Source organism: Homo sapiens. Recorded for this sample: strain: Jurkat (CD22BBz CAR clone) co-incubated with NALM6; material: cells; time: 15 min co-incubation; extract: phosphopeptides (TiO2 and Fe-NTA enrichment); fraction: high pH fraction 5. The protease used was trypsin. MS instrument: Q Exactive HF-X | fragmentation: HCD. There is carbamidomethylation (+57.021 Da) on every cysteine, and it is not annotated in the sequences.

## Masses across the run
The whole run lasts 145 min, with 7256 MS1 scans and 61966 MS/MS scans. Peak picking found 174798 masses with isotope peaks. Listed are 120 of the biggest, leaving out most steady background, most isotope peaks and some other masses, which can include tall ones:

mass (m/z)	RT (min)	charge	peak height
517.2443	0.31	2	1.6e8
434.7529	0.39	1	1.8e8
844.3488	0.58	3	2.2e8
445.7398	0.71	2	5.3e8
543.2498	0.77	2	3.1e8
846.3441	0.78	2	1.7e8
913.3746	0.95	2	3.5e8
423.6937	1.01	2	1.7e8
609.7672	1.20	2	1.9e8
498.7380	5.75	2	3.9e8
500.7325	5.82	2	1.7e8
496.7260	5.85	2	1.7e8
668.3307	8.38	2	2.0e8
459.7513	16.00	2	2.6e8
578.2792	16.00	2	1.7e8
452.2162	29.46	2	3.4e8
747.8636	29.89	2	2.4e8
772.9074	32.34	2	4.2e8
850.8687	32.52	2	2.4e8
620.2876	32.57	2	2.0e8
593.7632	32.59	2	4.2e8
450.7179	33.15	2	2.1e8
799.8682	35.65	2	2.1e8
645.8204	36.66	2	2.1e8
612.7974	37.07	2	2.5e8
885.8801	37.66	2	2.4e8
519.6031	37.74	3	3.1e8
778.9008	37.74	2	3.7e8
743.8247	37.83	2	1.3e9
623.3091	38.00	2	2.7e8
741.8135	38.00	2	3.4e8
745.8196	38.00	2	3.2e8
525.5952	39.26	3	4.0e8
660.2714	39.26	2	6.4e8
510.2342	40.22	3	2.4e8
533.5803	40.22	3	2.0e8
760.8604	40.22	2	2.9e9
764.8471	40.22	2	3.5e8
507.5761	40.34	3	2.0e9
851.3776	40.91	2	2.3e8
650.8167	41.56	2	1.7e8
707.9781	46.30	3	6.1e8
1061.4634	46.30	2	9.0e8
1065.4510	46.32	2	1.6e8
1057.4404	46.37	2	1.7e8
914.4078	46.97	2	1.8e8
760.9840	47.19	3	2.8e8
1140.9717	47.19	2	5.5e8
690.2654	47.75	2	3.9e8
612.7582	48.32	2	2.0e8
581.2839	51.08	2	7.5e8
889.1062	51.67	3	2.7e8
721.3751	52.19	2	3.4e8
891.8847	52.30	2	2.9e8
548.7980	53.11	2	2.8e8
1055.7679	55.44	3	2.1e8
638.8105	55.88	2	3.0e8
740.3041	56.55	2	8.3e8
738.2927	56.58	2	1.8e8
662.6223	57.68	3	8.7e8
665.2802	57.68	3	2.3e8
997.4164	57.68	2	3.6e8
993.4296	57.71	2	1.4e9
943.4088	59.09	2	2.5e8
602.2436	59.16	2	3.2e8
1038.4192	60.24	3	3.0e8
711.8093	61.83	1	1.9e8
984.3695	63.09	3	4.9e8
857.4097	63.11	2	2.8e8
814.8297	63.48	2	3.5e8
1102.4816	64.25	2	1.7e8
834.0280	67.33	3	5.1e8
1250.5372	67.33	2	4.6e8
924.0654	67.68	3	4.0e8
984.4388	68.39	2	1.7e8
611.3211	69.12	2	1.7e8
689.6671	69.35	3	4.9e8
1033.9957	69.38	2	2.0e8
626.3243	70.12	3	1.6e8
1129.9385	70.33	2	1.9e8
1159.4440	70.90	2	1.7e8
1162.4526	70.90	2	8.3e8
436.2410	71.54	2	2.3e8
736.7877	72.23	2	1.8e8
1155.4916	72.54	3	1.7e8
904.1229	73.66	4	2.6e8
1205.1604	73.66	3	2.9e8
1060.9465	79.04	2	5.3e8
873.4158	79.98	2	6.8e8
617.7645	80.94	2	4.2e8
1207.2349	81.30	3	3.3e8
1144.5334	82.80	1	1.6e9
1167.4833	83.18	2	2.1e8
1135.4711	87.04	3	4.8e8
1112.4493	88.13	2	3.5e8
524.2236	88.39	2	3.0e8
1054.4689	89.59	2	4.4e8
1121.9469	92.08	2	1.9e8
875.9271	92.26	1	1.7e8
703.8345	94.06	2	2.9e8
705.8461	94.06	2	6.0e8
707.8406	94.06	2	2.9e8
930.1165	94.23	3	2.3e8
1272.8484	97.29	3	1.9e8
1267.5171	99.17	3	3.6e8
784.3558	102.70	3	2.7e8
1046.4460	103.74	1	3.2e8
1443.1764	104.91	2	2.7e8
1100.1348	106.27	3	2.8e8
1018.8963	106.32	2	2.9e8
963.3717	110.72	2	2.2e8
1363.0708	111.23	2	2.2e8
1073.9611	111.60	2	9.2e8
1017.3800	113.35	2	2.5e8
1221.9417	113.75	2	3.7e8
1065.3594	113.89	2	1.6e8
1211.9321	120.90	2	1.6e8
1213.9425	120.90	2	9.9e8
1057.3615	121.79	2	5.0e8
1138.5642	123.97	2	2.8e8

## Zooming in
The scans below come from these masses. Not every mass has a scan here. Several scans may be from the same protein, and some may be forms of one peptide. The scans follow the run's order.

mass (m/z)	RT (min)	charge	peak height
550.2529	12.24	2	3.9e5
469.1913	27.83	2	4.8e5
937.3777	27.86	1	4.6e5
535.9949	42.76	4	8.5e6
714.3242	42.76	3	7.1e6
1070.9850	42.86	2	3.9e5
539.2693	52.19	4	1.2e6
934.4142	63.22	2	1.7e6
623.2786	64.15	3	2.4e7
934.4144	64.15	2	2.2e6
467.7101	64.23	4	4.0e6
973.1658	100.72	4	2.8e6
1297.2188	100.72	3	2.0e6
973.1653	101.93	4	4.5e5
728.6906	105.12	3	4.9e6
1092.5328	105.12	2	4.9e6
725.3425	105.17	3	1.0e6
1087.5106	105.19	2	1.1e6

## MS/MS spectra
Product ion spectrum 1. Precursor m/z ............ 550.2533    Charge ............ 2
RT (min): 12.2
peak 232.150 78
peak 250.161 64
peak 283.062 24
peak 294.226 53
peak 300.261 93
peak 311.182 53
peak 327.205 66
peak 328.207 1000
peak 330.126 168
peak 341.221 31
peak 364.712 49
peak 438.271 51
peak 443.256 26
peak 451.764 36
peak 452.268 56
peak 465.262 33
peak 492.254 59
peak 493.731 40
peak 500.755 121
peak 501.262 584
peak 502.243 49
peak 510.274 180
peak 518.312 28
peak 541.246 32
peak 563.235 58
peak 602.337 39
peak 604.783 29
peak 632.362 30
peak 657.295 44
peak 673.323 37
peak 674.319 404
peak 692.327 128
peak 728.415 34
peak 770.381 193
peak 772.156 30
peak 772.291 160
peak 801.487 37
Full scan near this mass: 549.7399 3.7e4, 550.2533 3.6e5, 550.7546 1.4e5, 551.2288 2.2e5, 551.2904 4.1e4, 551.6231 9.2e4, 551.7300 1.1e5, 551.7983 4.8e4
Putative peptide: R[+6.0201]S[+79.9663]PTEDFR[+6.0201] (0.35)
Annotated peaks: b2-H3PO4 = 232.150 | y2-NH3 = 311.182 | y2 = 328.207 | b2 = 330.126 | parent-H3PO4++ = 501.262 | parent-H2O++ = 541.246 | y5 = 673.323 | b6-H3PO4 = 674.319 | y6 = 770.381 | b6 = 772.291

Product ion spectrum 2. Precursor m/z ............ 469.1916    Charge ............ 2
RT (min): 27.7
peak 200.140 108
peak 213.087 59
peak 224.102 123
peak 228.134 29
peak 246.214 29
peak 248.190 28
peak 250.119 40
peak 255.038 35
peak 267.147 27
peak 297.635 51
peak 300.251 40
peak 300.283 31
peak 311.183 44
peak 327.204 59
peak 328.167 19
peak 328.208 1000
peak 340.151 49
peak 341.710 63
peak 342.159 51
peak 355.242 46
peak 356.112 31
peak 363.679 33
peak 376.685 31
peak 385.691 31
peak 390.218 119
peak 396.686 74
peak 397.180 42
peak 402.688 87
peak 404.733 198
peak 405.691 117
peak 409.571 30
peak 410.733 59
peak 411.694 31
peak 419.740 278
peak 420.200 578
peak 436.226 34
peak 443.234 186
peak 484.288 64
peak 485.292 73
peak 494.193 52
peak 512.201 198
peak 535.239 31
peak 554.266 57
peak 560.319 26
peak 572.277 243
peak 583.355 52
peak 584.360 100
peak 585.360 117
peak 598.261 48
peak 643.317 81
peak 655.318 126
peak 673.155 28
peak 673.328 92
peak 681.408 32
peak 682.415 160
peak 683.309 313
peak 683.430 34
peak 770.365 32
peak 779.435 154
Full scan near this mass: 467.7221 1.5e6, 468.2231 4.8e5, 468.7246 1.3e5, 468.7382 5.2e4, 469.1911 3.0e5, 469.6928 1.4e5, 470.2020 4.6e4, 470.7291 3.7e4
Putative peptide: S[+79.9663]PTEDFR[+6.0201] (0.98)
Annotated peaks: y2-NH3 = 311.183 | y2 = 328.208 | y6-H2O++ = 376.685 | y6++ = 385.691 | parent-H3PO4++ = 420.200 | y3 = 443.234 | b5-H3PO4 = 512.201 | y4-H2O = 554.266 | y4 = 572.277 | y5-H2O = 655.318 | y5 = 673.328

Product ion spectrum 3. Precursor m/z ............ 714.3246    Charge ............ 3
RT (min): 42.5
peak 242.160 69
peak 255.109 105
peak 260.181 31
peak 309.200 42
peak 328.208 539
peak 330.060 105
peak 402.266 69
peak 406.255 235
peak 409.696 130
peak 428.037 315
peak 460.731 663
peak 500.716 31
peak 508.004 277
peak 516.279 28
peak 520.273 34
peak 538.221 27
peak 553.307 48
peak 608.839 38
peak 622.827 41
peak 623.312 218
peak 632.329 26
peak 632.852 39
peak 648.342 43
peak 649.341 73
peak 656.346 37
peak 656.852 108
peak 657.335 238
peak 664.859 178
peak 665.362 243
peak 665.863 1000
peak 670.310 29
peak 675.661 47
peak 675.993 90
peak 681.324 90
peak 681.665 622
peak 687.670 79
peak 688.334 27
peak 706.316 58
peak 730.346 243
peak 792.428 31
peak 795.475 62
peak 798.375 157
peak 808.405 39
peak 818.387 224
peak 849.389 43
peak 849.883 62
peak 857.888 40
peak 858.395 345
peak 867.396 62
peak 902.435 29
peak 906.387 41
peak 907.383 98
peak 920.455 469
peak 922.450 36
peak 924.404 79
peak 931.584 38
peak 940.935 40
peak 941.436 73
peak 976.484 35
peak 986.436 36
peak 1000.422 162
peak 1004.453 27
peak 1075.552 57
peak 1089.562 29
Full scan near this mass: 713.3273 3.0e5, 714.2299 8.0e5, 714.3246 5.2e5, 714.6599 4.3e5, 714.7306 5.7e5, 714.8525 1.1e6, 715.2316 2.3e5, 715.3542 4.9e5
Putative peptide: R[+6.0201]PPEEDFR[+6.0201]HS[+79.9663]PEEDFR[+6.0201] (0.99)
Annotated peaks: b2 = 260.181 | y2 = 328.208 | b8++ = 520.273 | b10-H3PO4++ = 623.312 | parent-H3PO4+++ = 681.665 | y10++ = 706.316 | b6 = 730.346 | y6 = 798.375 | b14-H3PO4++ = 858.395 | y7-H3PO4 = 867.396 | b14++ = 907.383 | y15-H3PO4++ = 940.935 | y15-H3PO4++ iso1 = 941.436 | y8-H3PO4 = 1004.453

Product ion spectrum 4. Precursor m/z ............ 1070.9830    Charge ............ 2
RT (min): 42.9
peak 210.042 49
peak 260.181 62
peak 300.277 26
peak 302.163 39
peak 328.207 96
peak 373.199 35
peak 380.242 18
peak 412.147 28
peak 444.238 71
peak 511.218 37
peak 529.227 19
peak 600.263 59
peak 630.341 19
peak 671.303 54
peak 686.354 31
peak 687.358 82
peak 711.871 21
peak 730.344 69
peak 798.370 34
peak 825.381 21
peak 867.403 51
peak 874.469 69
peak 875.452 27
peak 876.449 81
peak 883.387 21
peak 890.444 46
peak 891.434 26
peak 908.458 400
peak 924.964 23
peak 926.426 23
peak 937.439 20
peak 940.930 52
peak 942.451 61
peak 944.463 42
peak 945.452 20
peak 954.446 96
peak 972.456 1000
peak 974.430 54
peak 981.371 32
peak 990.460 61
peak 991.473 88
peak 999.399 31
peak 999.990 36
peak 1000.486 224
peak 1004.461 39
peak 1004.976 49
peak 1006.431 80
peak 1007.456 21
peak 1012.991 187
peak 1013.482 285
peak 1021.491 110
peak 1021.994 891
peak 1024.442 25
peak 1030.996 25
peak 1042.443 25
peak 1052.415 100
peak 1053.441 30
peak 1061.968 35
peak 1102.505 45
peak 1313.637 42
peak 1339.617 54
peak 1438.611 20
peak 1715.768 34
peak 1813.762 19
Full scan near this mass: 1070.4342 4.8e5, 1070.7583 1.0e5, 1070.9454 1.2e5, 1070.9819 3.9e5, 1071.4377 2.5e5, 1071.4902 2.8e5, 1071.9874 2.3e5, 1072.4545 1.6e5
The same neutral mass as scan 3, at another charge and at about the same time. The peaks in common include scan 3's b2, b6, y2 and y6.
Putative peptide: R[+6.0201]PPEEDFR[+6.0201]HS[+79.9663]PEEDFR[+6.0201] (0.90)
Annotated peaks: b2 = 260.181 | y2 = 328.207 | b6 = 730.344 | y6 = 798.370 | y15-H3PO4++ = 940.930 | y8-H3PO4 = 1004.461 | parent-H3PO4++ = 1021.994 | parent-H2O++ = 1061.968 | y10-H3PO4 = 1313.637 | b14-H3PO4 = 1715.768 | b14 = 1813.762

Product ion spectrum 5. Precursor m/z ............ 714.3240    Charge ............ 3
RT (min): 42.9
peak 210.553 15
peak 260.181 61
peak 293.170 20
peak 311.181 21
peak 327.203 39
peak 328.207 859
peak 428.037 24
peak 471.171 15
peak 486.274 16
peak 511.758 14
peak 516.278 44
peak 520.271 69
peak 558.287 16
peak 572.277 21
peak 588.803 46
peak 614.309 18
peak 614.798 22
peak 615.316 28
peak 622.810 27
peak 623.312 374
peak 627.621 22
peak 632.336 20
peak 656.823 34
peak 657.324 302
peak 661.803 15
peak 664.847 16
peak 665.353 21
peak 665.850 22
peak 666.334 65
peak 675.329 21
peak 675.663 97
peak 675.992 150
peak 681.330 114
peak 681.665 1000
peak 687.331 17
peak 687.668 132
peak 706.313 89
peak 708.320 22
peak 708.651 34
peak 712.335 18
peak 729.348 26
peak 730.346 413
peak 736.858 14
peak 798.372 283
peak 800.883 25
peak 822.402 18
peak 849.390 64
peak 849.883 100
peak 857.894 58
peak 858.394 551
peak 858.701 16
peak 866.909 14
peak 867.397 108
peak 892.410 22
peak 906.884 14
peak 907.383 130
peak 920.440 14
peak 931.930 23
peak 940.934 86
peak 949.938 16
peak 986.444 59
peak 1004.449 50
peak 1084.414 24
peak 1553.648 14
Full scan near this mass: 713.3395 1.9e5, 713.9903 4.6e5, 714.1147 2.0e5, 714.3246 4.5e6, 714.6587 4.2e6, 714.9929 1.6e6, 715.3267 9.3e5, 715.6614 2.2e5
Same neutral mass as scan 4, at another charge and at about the same time. Shared peaks include scan 4's b2, b6, y2 and y6.
Putative peptide: R[+6.0201]PPEEDFR[+6.0201]HS[+79.9663]PEEDFR[+6.0201] (0.99)
Annotated peaks: b2 = 260.181 | y2-NH3 = 311.181 | y2 = 328.207 | internal PEED = 471.171 | b4 = 486.274 | b8-NH3++ = 511.758 | b8++ = 520.271 | y4 = 572.277 | b9++ = 588.803 | b5 = 615.316 | b10-H3PO4++ = 623.312 | y10-H3PO4++ = 657.324 | parent-H3PO4+++ = 681.665 | y10++ = 706.313 | parent-H2O+++ = 708.320 | parent-NH3+++ = 708.651 | b6-H2O = 712.335 | b6 = 730.346 | y6 = 798.372 | b13-H3PO4++ = 800.883 | b14-H3PO4++ = 858.394 | y7-H3PO4 = 867.397 | y14-H3PO4++ = 892.410 | b14++ = 907.383 | b15-H3PO4++ = 931.930 | y15-H3PO4++ = 940.934 | y8-H3PO4 = 1004.449 | y8-H2O = 1084.414

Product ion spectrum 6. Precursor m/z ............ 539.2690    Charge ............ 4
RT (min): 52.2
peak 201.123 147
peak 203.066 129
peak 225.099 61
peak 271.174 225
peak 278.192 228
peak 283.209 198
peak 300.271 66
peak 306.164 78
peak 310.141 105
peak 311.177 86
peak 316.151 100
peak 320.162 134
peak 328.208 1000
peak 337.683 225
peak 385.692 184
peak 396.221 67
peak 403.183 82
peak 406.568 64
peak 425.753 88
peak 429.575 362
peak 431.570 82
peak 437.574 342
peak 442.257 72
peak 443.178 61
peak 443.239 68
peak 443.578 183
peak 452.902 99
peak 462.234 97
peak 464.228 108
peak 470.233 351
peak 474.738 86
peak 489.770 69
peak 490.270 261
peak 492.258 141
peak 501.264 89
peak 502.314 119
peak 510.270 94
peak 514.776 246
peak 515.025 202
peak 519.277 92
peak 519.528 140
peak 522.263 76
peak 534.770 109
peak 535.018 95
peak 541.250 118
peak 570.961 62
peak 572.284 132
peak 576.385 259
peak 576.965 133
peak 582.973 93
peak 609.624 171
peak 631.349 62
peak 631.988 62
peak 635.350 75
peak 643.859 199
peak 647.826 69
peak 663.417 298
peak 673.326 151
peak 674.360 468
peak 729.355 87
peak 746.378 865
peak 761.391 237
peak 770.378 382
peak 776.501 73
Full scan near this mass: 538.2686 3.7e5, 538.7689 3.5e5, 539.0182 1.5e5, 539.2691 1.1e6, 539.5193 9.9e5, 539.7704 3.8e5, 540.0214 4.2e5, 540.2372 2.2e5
Relative to scan 2, the neutral mass is about 1216.68 Da heavier. Recurring here: scan 2's y2, y3, y5 and y6++.
Putative peptide: R[+6.0201]PLEEDFR[+6.0201]R[+6.0201]S[+79.9663]PTEDFR[+6.0201] (0.99)
Annotated peaks: y2 = 328.208 | y6++ = 385.692 | b9+++ = 406.568 | internal PTED = 443.178 | y3 = 443.239 | b10+++ = 462.234 | y10+++ = 470.233 | y8-H3PO4++ = 501.264 | parent-H3PO4++++ = 514.776 | parent-H3PO4++++ iso1 = 515.025 | b8-H2O++ = 519.277 | parent-H2O++++ = 534.770 | parent-NH3++++ = 535.018 | y8-H2O++ = 541.250 | b14+++ = 609.624 | b5 = 631.349 | b10-H3PO4++ = 643.859 | y5 = 673.326 | b6-NH3 = 729.355 | b6 = 746.378 | y6 = 770.378

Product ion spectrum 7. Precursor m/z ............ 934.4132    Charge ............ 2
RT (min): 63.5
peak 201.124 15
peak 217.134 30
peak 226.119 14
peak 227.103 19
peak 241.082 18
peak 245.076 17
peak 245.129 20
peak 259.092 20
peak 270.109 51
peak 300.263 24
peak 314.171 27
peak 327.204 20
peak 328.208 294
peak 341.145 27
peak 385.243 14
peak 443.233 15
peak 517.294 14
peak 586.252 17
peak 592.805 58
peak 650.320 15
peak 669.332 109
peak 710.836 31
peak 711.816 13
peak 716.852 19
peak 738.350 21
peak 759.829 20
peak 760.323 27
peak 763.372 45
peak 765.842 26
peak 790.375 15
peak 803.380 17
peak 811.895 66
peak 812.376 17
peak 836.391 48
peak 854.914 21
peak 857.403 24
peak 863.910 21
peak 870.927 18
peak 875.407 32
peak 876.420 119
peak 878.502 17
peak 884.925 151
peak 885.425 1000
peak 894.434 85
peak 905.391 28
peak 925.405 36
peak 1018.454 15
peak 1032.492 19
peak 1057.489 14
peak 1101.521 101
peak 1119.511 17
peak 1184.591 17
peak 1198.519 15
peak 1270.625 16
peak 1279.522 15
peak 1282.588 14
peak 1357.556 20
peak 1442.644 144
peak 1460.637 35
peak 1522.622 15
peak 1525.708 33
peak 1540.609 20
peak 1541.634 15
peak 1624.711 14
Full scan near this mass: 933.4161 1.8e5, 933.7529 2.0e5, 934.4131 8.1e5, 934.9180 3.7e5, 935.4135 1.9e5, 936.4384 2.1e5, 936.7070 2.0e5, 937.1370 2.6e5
Putative peptide: FPPEDFR[+6.0201]HS[+79.9663]PEDFR[+6.0201] (0.99)
Annotated peaks: a2 = 217.134 | internal PE = 227.103 | internal ED = 245.076 | b2 = 245.129 | y2 = 328.208 | y3 = 443.233 | b5 = 586.252 | y9-H3PO4++ = 592.805 | y10-H3PO4++ = 650.320 | y5 = 669.332 | y6-H3PO4 = 738.350 | y12-H3PO4++ = 763.372 | y13-H3PO4++ = 811.895 | y7-H3PO4 = 875.407 | parent-H3PO4++ = 885.425 | parent-H2O++ = 925.405 | b8 = 1032.492 | b9-H3PO4 = 1101.521 | y9-H3PO4 = 1184.591 | b10-NH3 = 1279.522 | y9 = 1282.588 | b12-H3PO4 = 1442.644 | b12-H2O = 1522.622 | y12-H3PO4 = 1525.708 | b12 = 1540.609

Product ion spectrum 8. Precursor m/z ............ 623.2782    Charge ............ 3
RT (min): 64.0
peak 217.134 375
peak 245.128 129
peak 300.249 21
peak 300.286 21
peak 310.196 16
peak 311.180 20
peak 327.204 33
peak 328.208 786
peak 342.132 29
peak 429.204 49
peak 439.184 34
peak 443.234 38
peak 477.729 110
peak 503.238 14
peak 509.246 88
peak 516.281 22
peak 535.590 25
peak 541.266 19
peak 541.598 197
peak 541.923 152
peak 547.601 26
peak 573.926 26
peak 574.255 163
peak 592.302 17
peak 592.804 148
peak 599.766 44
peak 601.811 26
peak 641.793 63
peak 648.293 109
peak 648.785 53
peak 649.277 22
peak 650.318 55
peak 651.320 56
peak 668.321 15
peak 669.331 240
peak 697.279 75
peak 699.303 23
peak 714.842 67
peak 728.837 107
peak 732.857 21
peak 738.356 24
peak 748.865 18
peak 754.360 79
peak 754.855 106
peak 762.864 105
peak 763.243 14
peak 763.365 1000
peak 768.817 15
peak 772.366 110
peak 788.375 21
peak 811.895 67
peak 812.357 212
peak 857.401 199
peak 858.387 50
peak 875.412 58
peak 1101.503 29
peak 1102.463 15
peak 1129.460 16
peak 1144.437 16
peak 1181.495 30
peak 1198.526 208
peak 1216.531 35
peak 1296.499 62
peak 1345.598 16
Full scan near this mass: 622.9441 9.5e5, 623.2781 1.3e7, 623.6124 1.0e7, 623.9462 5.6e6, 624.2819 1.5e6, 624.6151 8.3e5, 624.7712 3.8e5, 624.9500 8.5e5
The same neutral mass as scan 7, in a different charge state. Shared peaks include scan 7's b2, y2, y3 and y5.
Putative peptide: FPPEDFR[+6.0201]HS[+79.9663]PEDFR[+6.0201] (0.99)
Annotated peaks: a2 = 217.134 | b2 = 245.128 | y2-H2O = 310.196 | y2-NH3 = 311.180 | y2 = 328.208 | internal PED = 342.132 | internal PPED = 439.184 | y3 = 443.234 | y13+++ = 574.255 | y9-H3PO4++ = 592.804 | y9++ = 641.793 | b10++ = 648.785 | y10-H3PO4++ = 650.318 | y5-H2O = 651.320 | y5 = 669.331 | y10++ = 699.303 | y11-H3PO4++ = 714.842 | y6-H3PO4 = 738.356 | y12-H3PO4++ = 763.365 | internal PEDFR[+6.0201]H = 788.375 | y13-H3PO4++ = 811.895 | y12++ = 812.357 | y7-H3PO4 = 875.412 | b9-H2O = 1181.495

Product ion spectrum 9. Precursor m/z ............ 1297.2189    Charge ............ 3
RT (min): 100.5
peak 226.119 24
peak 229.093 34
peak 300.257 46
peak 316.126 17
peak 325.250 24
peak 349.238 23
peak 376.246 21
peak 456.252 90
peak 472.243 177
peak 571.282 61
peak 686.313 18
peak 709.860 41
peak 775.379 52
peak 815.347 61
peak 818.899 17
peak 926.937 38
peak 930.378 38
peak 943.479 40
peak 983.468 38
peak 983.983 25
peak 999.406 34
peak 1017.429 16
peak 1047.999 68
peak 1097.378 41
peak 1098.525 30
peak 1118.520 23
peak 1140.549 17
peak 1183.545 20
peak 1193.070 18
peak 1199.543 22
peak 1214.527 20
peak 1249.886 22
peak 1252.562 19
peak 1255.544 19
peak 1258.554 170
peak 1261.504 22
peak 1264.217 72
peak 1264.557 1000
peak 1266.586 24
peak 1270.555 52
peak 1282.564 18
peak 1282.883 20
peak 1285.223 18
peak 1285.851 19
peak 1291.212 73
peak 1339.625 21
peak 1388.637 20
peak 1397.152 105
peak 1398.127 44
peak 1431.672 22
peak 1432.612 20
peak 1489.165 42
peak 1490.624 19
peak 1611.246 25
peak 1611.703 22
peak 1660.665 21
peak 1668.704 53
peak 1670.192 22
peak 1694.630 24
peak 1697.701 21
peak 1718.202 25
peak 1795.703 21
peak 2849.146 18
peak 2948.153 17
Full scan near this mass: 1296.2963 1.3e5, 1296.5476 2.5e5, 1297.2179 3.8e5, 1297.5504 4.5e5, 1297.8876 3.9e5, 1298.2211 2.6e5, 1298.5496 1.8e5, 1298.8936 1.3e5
Putative peptide: R[+6.0201]R[+6.0201]EPGGYDSSSTLMSSELETTSFFDS[+79.9663]DEDDSTSR[+6.0201] (0.99)
Annotated peaks: b2 = 325.250 | y4 = 456.252 | b8++ = 472.243 | y5 = 571.282 | y6 = 686.313 | b13++ = 709.860 | b14++ = 775.379 | y7 = 815.347 | b15++ = 818.899 | b17++ = 926.937 | y8 = 930.378 | b8 = 943.479 | b18++ = 983.468 | y9-H3PO4 = 999.406 | b19++ = 1047.999 | y9 = 1097.378 | b20++ = 1098.525 | b21-NH3++ = 1140.549 | b22-H2O++ = 1183.545 | y11-H3PO4 = 1261.504 | parent-H3PO4+++ = 1264.557 | parent-H2O+++ = 1291.212 | b24++ = 1339.625 | b25-NH3++ = 1388.637 | b25++ = 1397.152 | b26-H3PO4++ = 1431.672 | b27-H3PO4++ = 1489.165 | b30-H3PO4++ = 1668.704 | y14 = 1694.630 | y15-H3PO4 = 1697.701

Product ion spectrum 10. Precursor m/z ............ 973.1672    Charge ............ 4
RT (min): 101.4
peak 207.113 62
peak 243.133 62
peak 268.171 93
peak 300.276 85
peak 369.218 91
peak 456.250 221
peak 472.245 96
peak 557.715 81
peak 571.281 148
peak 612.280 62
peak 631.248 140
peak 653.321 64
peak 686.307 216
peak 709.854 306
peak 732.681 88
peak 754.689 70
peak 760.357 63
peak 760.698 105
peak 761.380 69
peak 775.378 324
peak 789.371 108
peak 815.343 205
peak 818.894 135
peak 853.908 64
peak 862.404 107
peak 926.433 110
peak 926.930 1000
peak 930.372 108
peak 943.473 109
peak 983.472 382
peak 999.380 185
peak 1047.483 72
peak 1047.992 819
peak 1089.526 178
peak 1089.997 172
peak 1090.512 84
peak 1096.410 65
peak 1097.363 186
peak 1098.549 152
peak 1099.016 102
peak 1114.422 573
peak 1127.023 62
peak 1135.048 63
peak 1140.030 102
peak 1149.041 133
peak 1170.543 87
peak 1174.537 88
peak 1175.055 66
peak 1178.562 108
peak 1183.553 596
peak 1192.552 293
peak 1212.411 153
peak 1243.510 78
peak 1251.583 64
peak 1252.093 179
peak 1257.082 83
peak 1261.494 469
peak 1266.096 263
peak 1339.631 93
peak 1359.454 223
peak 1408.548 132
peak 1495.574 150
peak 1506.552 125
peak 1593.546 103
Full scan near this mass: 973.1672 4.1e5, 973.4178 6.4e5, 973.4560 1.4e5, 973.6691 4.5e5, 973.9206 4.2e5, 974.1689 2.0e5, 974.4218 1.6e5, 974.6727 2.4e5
The same neutral mass as scan 9, at another charge. The peaks in common include scan 9's b19++, b24++, y4, y5, y6, y7, y8 and y9.
Putative peptide: R[+6.0201]R[+6.0201]EPGGYDSSSTLMSSELETTSFFDS[+79.9663]DEDDSTSR[+6.0201] (0.99)
Annotated peaks: internal EL = 243.133 | y2 = 268.171 | y3 = 369.218 | y4 = 456.250 | b8++ = 472.245 | y10-H3PO4++ = 557.715 | y5 = 571.281 | y11-H3PO4++ = 631.248 | b12++ = 653.321 | y6 = 686.307 | b13++ = 709.854 | b20+++ = 732.681 | b14++ = 775.378 | y7 = 815.343 | b15++ = 818.894 | b16-NH3++ = 853.908 | b16++ = 862.404 | b17++ = 926.930 | y8 = 930.372 | b8 = 943.473 | b18++ = 983.472 | y9-H3PO4 = 999.380 | b19++ = 1047.992 | b20-H2O++ = 1089.526 | b20-NH3++ = 1089.997 | y9 = 1097.363 | y10-H3PO4 = 1114.422 | b21-H2O++ = 1140.030 | b21++ = 1149.041 | b22-H2O++ = 1183.553 | b22++ = 1192.552 | y10 = 1212.411 | b23-H2O++ = 1257.082 | y11-H3PO4 = 1261.494 | b23++ = 1266.096 | b24++ = 1339.631 | y11 = 1359.454 | y12-H3PO4 = 1408.548 | y13-H3PO4 = 1495.574 | y12 = 1506.552 | y13 = 1593.546

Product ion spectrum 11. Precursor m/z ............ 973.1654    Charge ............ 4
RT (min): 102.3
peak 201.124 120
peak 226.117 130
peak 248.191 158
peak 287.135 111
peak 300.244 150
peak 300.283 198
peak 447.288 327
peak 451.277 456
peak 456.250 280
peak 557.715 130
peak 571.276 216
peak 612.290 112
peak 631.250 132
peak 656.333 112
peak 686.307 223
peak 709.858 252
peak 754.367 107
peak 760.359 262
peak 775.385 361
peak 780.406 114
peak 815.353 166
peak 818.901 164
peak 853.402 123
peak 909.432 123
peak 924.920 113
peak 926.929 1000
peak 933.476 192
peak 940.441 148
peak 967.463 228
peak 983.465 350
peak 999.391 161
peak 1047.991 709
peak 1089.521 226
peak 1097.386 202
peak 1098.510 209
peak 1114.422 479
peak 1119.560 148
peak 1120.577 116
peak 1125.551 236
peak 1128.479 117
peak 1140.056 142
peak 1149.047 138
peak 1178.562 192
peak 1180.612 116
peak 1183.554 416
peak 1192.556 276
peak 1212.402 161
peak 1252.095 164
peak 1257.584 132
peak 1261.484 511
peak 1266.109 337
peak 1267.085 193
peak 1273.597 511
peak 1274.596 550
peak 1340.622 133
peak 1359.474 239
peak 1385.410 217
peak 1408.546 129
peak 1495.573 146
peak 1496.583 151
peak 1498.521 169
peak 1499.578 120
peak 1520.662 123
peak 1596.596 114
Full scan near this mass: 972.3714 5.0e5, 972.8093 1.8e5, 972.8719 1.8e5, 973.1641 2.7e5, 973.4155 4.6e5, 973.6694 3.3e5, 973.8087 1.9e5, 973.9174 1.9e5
Same neutral mass as scan 9, in a different charge state, but 2 min later. Shared peaks include that scan's b18++, b19++, b20++, y4, y5, y6, y7 and y9.
Putative peptide: R[+6.0201]R[+6.0201]EPGGYDSSSTLMSSELETTSFFDS[+79.9663]DEDDSTSR[+6.0201] (0.90)
Annotated peaks: y4 = 456.250 | y10-H3PO4++ = 557.715 | y5 = 571.276 | y11-H3PO4++ = 631.250 | y6 = 686.307 | b13++ = 709.858 | b14++ = 775.385 | y7 = 815.353 | b15++ = 818.901 | b16-H2O++ = 853.402 | b17++ = 926.929 | b18++ = 983.465 | y9-H3PO4 = 999.391 | b19++ = 1047.991 | b20-H2O++ = 1089.521 | y9 = 1097.386 | b20++ = 1098.510 | y10-H3PO4 = 1114.422 | b21-H2O++ = 1140.056 | b21++ = 1149.047 | b22-H2O++ = 1183.554 | b22++ = 1192.556 | y10 = 1212.402 | b23-NH3++ = 1257.584 | y11-H3PO4 = 1261.484 | b23++ = 1266.109 | y11 = 1359.474 | y12-H3PO4 = 1408.546 | y13-H3PO4 = 1495.573 | y13-H3PO4 iso1 = 1496.583

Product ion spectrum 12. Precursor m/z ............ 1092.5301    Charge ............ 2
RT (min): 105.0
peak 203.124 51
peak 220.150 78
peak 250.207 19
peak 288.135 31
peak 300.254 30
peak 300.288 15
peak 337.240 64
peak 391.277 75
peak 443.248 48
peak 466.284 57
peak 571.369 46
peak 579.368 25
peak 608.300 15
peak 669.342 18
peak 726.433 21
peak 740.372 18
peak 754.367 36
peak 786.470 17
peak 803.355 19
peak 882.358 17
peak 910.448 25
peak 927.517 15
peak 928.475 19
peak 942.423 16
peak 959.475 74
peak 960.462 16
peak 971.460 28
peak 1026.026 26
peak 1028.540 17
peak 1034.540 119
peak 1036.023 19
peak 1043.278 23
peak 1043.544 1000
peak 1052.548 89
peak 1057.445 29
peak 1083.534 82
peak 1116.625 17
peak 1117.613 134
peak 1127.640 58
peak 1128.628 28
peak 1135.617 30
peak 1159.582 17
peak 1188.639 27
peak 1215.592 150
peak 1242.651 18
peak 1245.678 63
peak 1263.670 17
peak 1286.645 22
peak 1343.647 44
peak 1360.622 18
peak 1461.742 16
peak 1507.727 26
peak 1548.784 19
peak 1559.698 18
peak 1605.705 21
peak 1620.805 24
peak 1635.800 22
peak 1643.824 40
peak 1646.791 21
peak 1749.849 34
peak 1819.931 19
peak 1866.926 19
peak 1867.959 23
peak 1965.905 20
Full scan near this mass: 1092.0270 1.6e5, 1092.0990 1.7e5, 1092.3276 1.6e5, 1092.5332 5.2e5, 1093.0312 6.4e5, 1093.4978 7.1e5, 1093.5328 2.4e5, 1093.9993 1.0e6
Putative peptide: GR[+6.0201]PGS[+79.9663]GTSGVDSLSNFIESVK[+4.0251] (0.65) or GR[+6.0201]PGSGTS[+79.9663]GVDSLSNFIESVK[+4.0251] (0.25) or GR[+6.0201]PGSGT[+79.9663]SGVDSLSNFIESVK[+4.0251] (0.10)
Annotated peaks, assuming the first: b2-NH3 = 203.124 | b2 = 220.150 | y2 = 250.207 | y3 = 337.240 | b5-H3PO4 = 443.248 | y4 = 466.284 | y5 = 579.368 | y6 = 726.433 | b16-H3PO4++ = 754.367 | b16++ = 803.355 | y8 = 927.517 | b10 = 942.423 | b11-H3PO4 = 959.475 | parent-H3PO4++ = 1043.544 | b11 = 1057.445 | parent-H2O++ = 1083.534 | y10 = 1127.640 | b13-H3PO4 = 1159.582 | y11 = 1242.651 | b16-H3PO4 = 1507.727 | b16 = 1605.705 | b17-H3PO4 = 1620.805 | y16 = 1643.824 | b18-H3PO4 = 1749.849 | y19-H3PO4 = 1866.926

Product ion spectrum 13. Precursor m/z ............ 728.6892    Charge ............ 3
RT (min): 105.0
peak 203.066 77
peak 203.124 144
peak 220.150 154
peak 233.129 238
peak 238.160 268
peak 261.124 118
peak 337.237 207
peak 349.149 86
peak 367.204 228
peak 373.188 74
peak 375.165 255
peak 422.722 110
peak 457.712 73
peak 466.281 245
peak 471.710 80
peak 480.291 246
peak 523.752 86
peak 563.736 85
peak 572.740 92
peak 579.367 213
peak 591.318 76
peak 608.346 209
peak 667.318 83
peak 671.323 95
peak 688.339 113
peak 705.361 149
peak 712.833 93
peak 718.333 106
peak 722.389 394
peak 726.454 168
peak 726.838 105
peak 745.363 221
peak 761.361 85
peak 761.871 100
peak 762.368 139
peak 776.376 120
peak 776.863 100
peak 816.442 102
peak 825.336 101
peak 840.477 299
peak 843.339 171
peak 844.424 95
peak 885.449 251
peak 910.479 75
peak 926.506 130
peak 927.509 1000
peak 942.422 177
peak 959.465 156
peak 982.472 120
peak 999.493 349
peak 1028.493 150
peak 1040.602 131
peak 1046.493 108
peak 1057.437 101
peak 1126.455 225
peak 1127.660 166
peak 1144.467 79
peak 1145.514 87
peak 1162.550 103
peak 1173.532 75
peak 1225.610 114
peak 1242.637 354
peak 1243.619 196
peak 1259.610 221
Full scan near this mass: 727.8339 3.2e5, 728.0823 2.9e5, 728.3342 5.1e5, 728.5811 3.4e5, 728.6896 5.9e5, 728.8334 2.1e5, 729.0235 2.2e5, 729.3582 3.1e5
Putative peptide: GR[+6.0201]PGS[+79.9663]GTSGVDSLSNFIESVK[+4.0251] (0.50) or GR[+6.0201]PGSGT[+79.9663]SGVDSLSNFIESVK[+4.0251] (0.35) or GR[+6.0201]PGSGTS[+79.9663]GVDSLSNFIESVK[+4.0251] (0.15)
Annotated peaks, assuming the first: internal DS = 203.066 | b2-NH3 = 203.124 | b2 = 220.150 | y3 = 337.237 | internal SNF = 349.149 | b9-H3PO4++ = 373.188 | b10-H3PO4++ = 422.722 | y4 = 466.281 | b10++ = 471.710 | b12-H3PO4++ = 523.752 | b12-H2O++ = 563.736 | b12++ = 572.740 | y5 = 579.367 | b8-H3PO4 = 688.339 | b9-H3PO4 = 745.363 | b9-H2O = 825.336 | y7 = 840.477 | b9 = 843.339 | b10-H3PO4 = 844.424 | y18-H3PO4++ = 885.449 | y8-NH3 = 910.479 | y8 = 927.509 | b10 = 942.422 | b11-H3PO4 = 959.465 | y9 = 1040.602 | b12-H3PO4 = 1046.493 | b11 = 1057.437 | b12-H2O = 1126.455 | b12 = 1144.467 | y11-NH3 = 1225.610 | y11 = 1242.637

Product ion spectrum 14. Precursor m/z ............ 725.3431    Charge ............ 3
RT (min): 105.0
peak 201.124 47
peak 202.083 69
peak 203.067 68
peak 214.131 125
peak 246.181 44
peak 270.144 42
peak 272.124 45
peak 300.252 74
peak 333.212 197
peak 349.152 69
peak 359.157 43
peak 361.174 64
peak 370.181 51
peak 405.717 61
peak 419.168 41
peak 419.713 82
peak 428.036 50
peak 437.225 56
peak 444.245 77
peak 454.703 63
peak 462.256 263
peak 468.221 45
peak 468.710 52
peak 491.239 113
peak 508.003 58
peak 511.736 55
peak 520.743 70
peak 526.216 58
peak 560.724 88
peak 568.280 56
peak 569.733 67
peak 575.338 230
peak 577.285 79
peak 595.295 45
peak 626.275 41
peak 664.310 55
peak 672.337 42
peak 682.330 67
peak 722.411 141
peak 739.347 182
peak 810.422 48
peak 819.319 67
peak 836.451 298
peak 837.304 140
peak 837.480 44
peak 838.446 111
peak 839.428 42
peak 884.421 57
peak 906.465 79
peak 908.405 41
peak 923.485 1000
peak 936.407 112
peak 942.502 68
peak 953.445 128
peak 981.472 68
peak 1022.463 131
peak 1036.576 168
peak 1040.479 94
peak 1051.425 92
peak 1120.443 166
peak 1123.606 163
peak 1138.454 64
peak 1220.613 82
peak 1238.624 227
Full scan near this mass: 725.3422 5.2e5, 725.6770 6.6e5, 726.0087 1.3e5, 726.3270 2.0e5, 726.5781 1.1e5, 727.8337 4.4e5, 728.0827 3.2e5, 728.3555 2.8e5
Putative peptide: GRPGS[+79.9663]GTSGVDSLSNFIESVK (0.60) or GRPGSGT[+79.9663]SGVDSLSNFIESVK (0.20) or GRPGSGTS[+79.9663]GVDSLSNFIESVK (0.15)
Annotated peaks, assuming the first: internal SL = 201.124 | internal SN = 202.083 | internal DS = 203.067 | b2 = 214.131 | y2 = 246.181 | internal GVD = 272.124 | y3 = 333.212 | internal SNF = 349.152 | internal SGVD = 359.157 | b9-H3PO4++ = 370.181 | b9++ = 419.168 | b10-H3PO4++ = 419.713 | b5-H3PO4 = 437.225 | y4-H2O = 444.245 | y4 = 462.256 | b10++ = 468.710 | b12-H3PO4++ = 520.743 | b11++ = 526.216 | b12-H2O++ = 560.724 | b12++ = 569.733 | y5 = 575.338 | b13-H3PO4++ = 577.285 | b7-H3PO4 = 595.295 | b13++ = 626.275 | b8-H3PO4 = 682.330 | y6 = 722.411 | b9-H3PO4 = 739.347 | b9-H2O = 819.319 | y7 = 836.451 | y8-NH3 = 906.465 | a10 = 908.405 | y8 = 923.485 | b10 = 936.407 | b11-H3PO4 = 953.445 | y9 = 1036.576 | b12-H3PO4 = 1040.479 | b11 = 1051.425 | b12-H2O = 1120.443 | y10 = 1123.606 | b12 = 1138.454 | y11-H2O = 1220.613 | y11 = 1238.624

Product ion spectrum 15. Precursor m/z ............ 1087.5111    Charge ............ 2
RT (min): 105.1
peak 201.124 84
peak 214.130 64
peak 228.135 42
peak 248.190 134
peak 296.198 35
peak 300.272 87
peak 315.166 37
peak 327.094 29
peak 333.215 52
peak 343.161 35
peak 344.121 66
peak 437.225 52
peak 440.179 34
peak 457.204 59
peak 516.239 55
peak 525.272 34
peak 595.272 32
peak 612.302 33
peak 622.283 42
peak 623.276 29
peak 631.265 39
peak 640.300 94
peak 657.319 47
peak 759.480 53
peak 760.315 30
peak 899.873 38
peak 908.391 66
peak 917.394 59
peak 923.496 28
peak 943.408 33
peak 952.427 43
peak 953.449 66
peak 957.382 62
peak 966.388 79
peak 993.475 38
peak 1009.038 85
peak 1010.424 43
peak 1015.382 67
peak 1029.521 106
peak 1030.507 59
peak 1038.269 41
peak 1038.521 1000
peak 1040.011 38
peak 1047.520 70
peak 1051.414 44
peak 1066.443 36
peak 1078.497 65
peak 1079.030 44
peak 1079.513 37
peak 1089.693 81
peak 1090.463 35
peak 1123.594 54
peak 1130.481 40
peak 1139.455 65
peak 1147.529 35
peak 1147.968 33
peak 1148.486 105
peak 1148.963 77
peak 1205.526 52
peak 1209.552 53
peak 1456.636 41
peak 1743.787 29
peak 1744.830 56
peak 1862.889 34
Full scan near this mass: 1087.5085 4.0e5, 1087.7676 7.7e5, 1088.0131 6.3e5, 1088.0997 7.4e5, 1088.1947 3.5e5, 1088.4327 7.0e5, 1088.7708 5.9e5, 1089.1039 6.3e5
Putative peptide: GRPGS[+79.9663]GTSGVDSLSNFIESVK (0.40) or GRPGSGTS[+79.9663]GVDSLSNFIESVK (0.35) or GRPGSGT[+79.9663]SGVDSLSNFIESVK (0.15)
Annotated peaks, assuming the first: b2 = 214.130 | internal LSN = 315.166 | y3 = 333.215 | b5-H3PO4 = 437.225 | y8 = 923.496 | b11-H3PO4 = 953.449 | parent-H3PO4++ = 1038.521 | b11 = 1051.414 | parent-H2O++ = 1078.497 | y10 = 1123.594 | y19-H3PO4 = 1862.889

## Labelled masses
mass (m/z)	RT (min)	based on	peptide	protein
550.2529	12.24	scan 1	R[+6.0201]S[+79.9663]PTEDFR[+6.0201] (only a guess)	RBM12B, if the peptide is right
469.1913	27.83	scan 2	S[+79.9663]PTEDFR[+6.0201]	RBM12B
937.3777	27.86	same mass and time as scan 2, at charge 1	S[+79.9663]PTEDFR[+6.0201]	RBM12B
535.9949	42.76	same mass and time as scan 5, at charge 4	R[+6.0201]PPEEDFR[+6.0201]HS[+79.9663]PEEDFR[+6.0201]	RBM12B
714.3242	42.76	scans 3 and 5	R[+6.0201]PPEEDFR[+6.0201]HS[+79.9663]PEEDFR[+6.0201]	RBM12B
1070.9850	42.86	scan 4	R[+6.0201]PPEEDFR[+6.0201]HS[+79.9663]PEEDFR[+6.0201]	RBM12B
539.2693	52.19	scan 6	R[+6.0201]PLEEDFR[+6.0201]R[+6.0201]S[+79.9663]PTEDFR[+6.0201]	RBM12B
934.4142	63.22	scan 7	FPPEDFR[+6.0201]HS[+79.9663]PEDFR[+6.0201]	RBM12B
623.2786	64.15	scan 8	FPPEDFR[+6.0201]HS[+79.9663]PEDFR[+6.0201]	RBM12B
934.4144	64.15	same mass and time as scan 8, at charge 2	FPPEDFR[+6.0201]HS[+79.9663]PEDFR[+6.0201]	RBM12B
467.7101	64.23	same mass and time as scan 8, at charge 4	FPPEDFR[+6.0201]HS[+79.9663]PEDFR[+6.0201]	RBM12B
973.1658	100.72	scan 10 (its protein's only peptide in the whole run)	R[+6.0201]R[+6.0201]EPGGYDSSSTLMSSELETTSFFDS[+79.9663]DEDDSTSR[+6.0201]	DVL3 (rests on one peptide)
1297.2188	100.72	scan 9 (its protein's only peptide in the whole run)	R[+6.0201]R[+6.0201]EPGGYDSSSTLMSSELETTSFFDS[+79.9663]DEDDSTSR[+6.0201]	DVL3 (rests on one peptide)
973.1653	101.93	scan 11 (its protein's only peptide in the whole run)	R[+6.0201]R[+6.0201]EPGGYDSSSTLMSSELETTSFFDS[+79.9663]DEDDSTSR[+6.0201]	DVL3 (rests on one peptide)
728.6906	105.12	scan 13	GR[+6.0201]PGS[+79.9663]GTSGVDSLSNFIESVK[+4.0251] (site uncertain)	RBM12B
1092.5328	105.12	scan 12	GR[+6.0201]PGS[+79.9663]GTSGVDSLSNFIESVK[+4.0251] (site uncertain)	RBM12B
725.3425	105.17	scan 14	GRPGS[+79.9663]GTSGVDSLSNFIESVK (site uncertain)	RBM12B
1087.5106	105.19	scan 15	GRPGS[+79.9663]GTSGVDSLSNFIESVK (site uncertain)	RBM12B

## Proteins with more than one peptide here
- Scans 2, 3, 4, 5, 6, 7, 8, 12, 13, 14 and 15: 5 peptides of RNA-binding protein 12B (RBM12B, Q8IXT5). These scans cover residues 94-114, 567-580, 629-644 and 701-716 of its 1001 residues. Scan 1 may belong here too.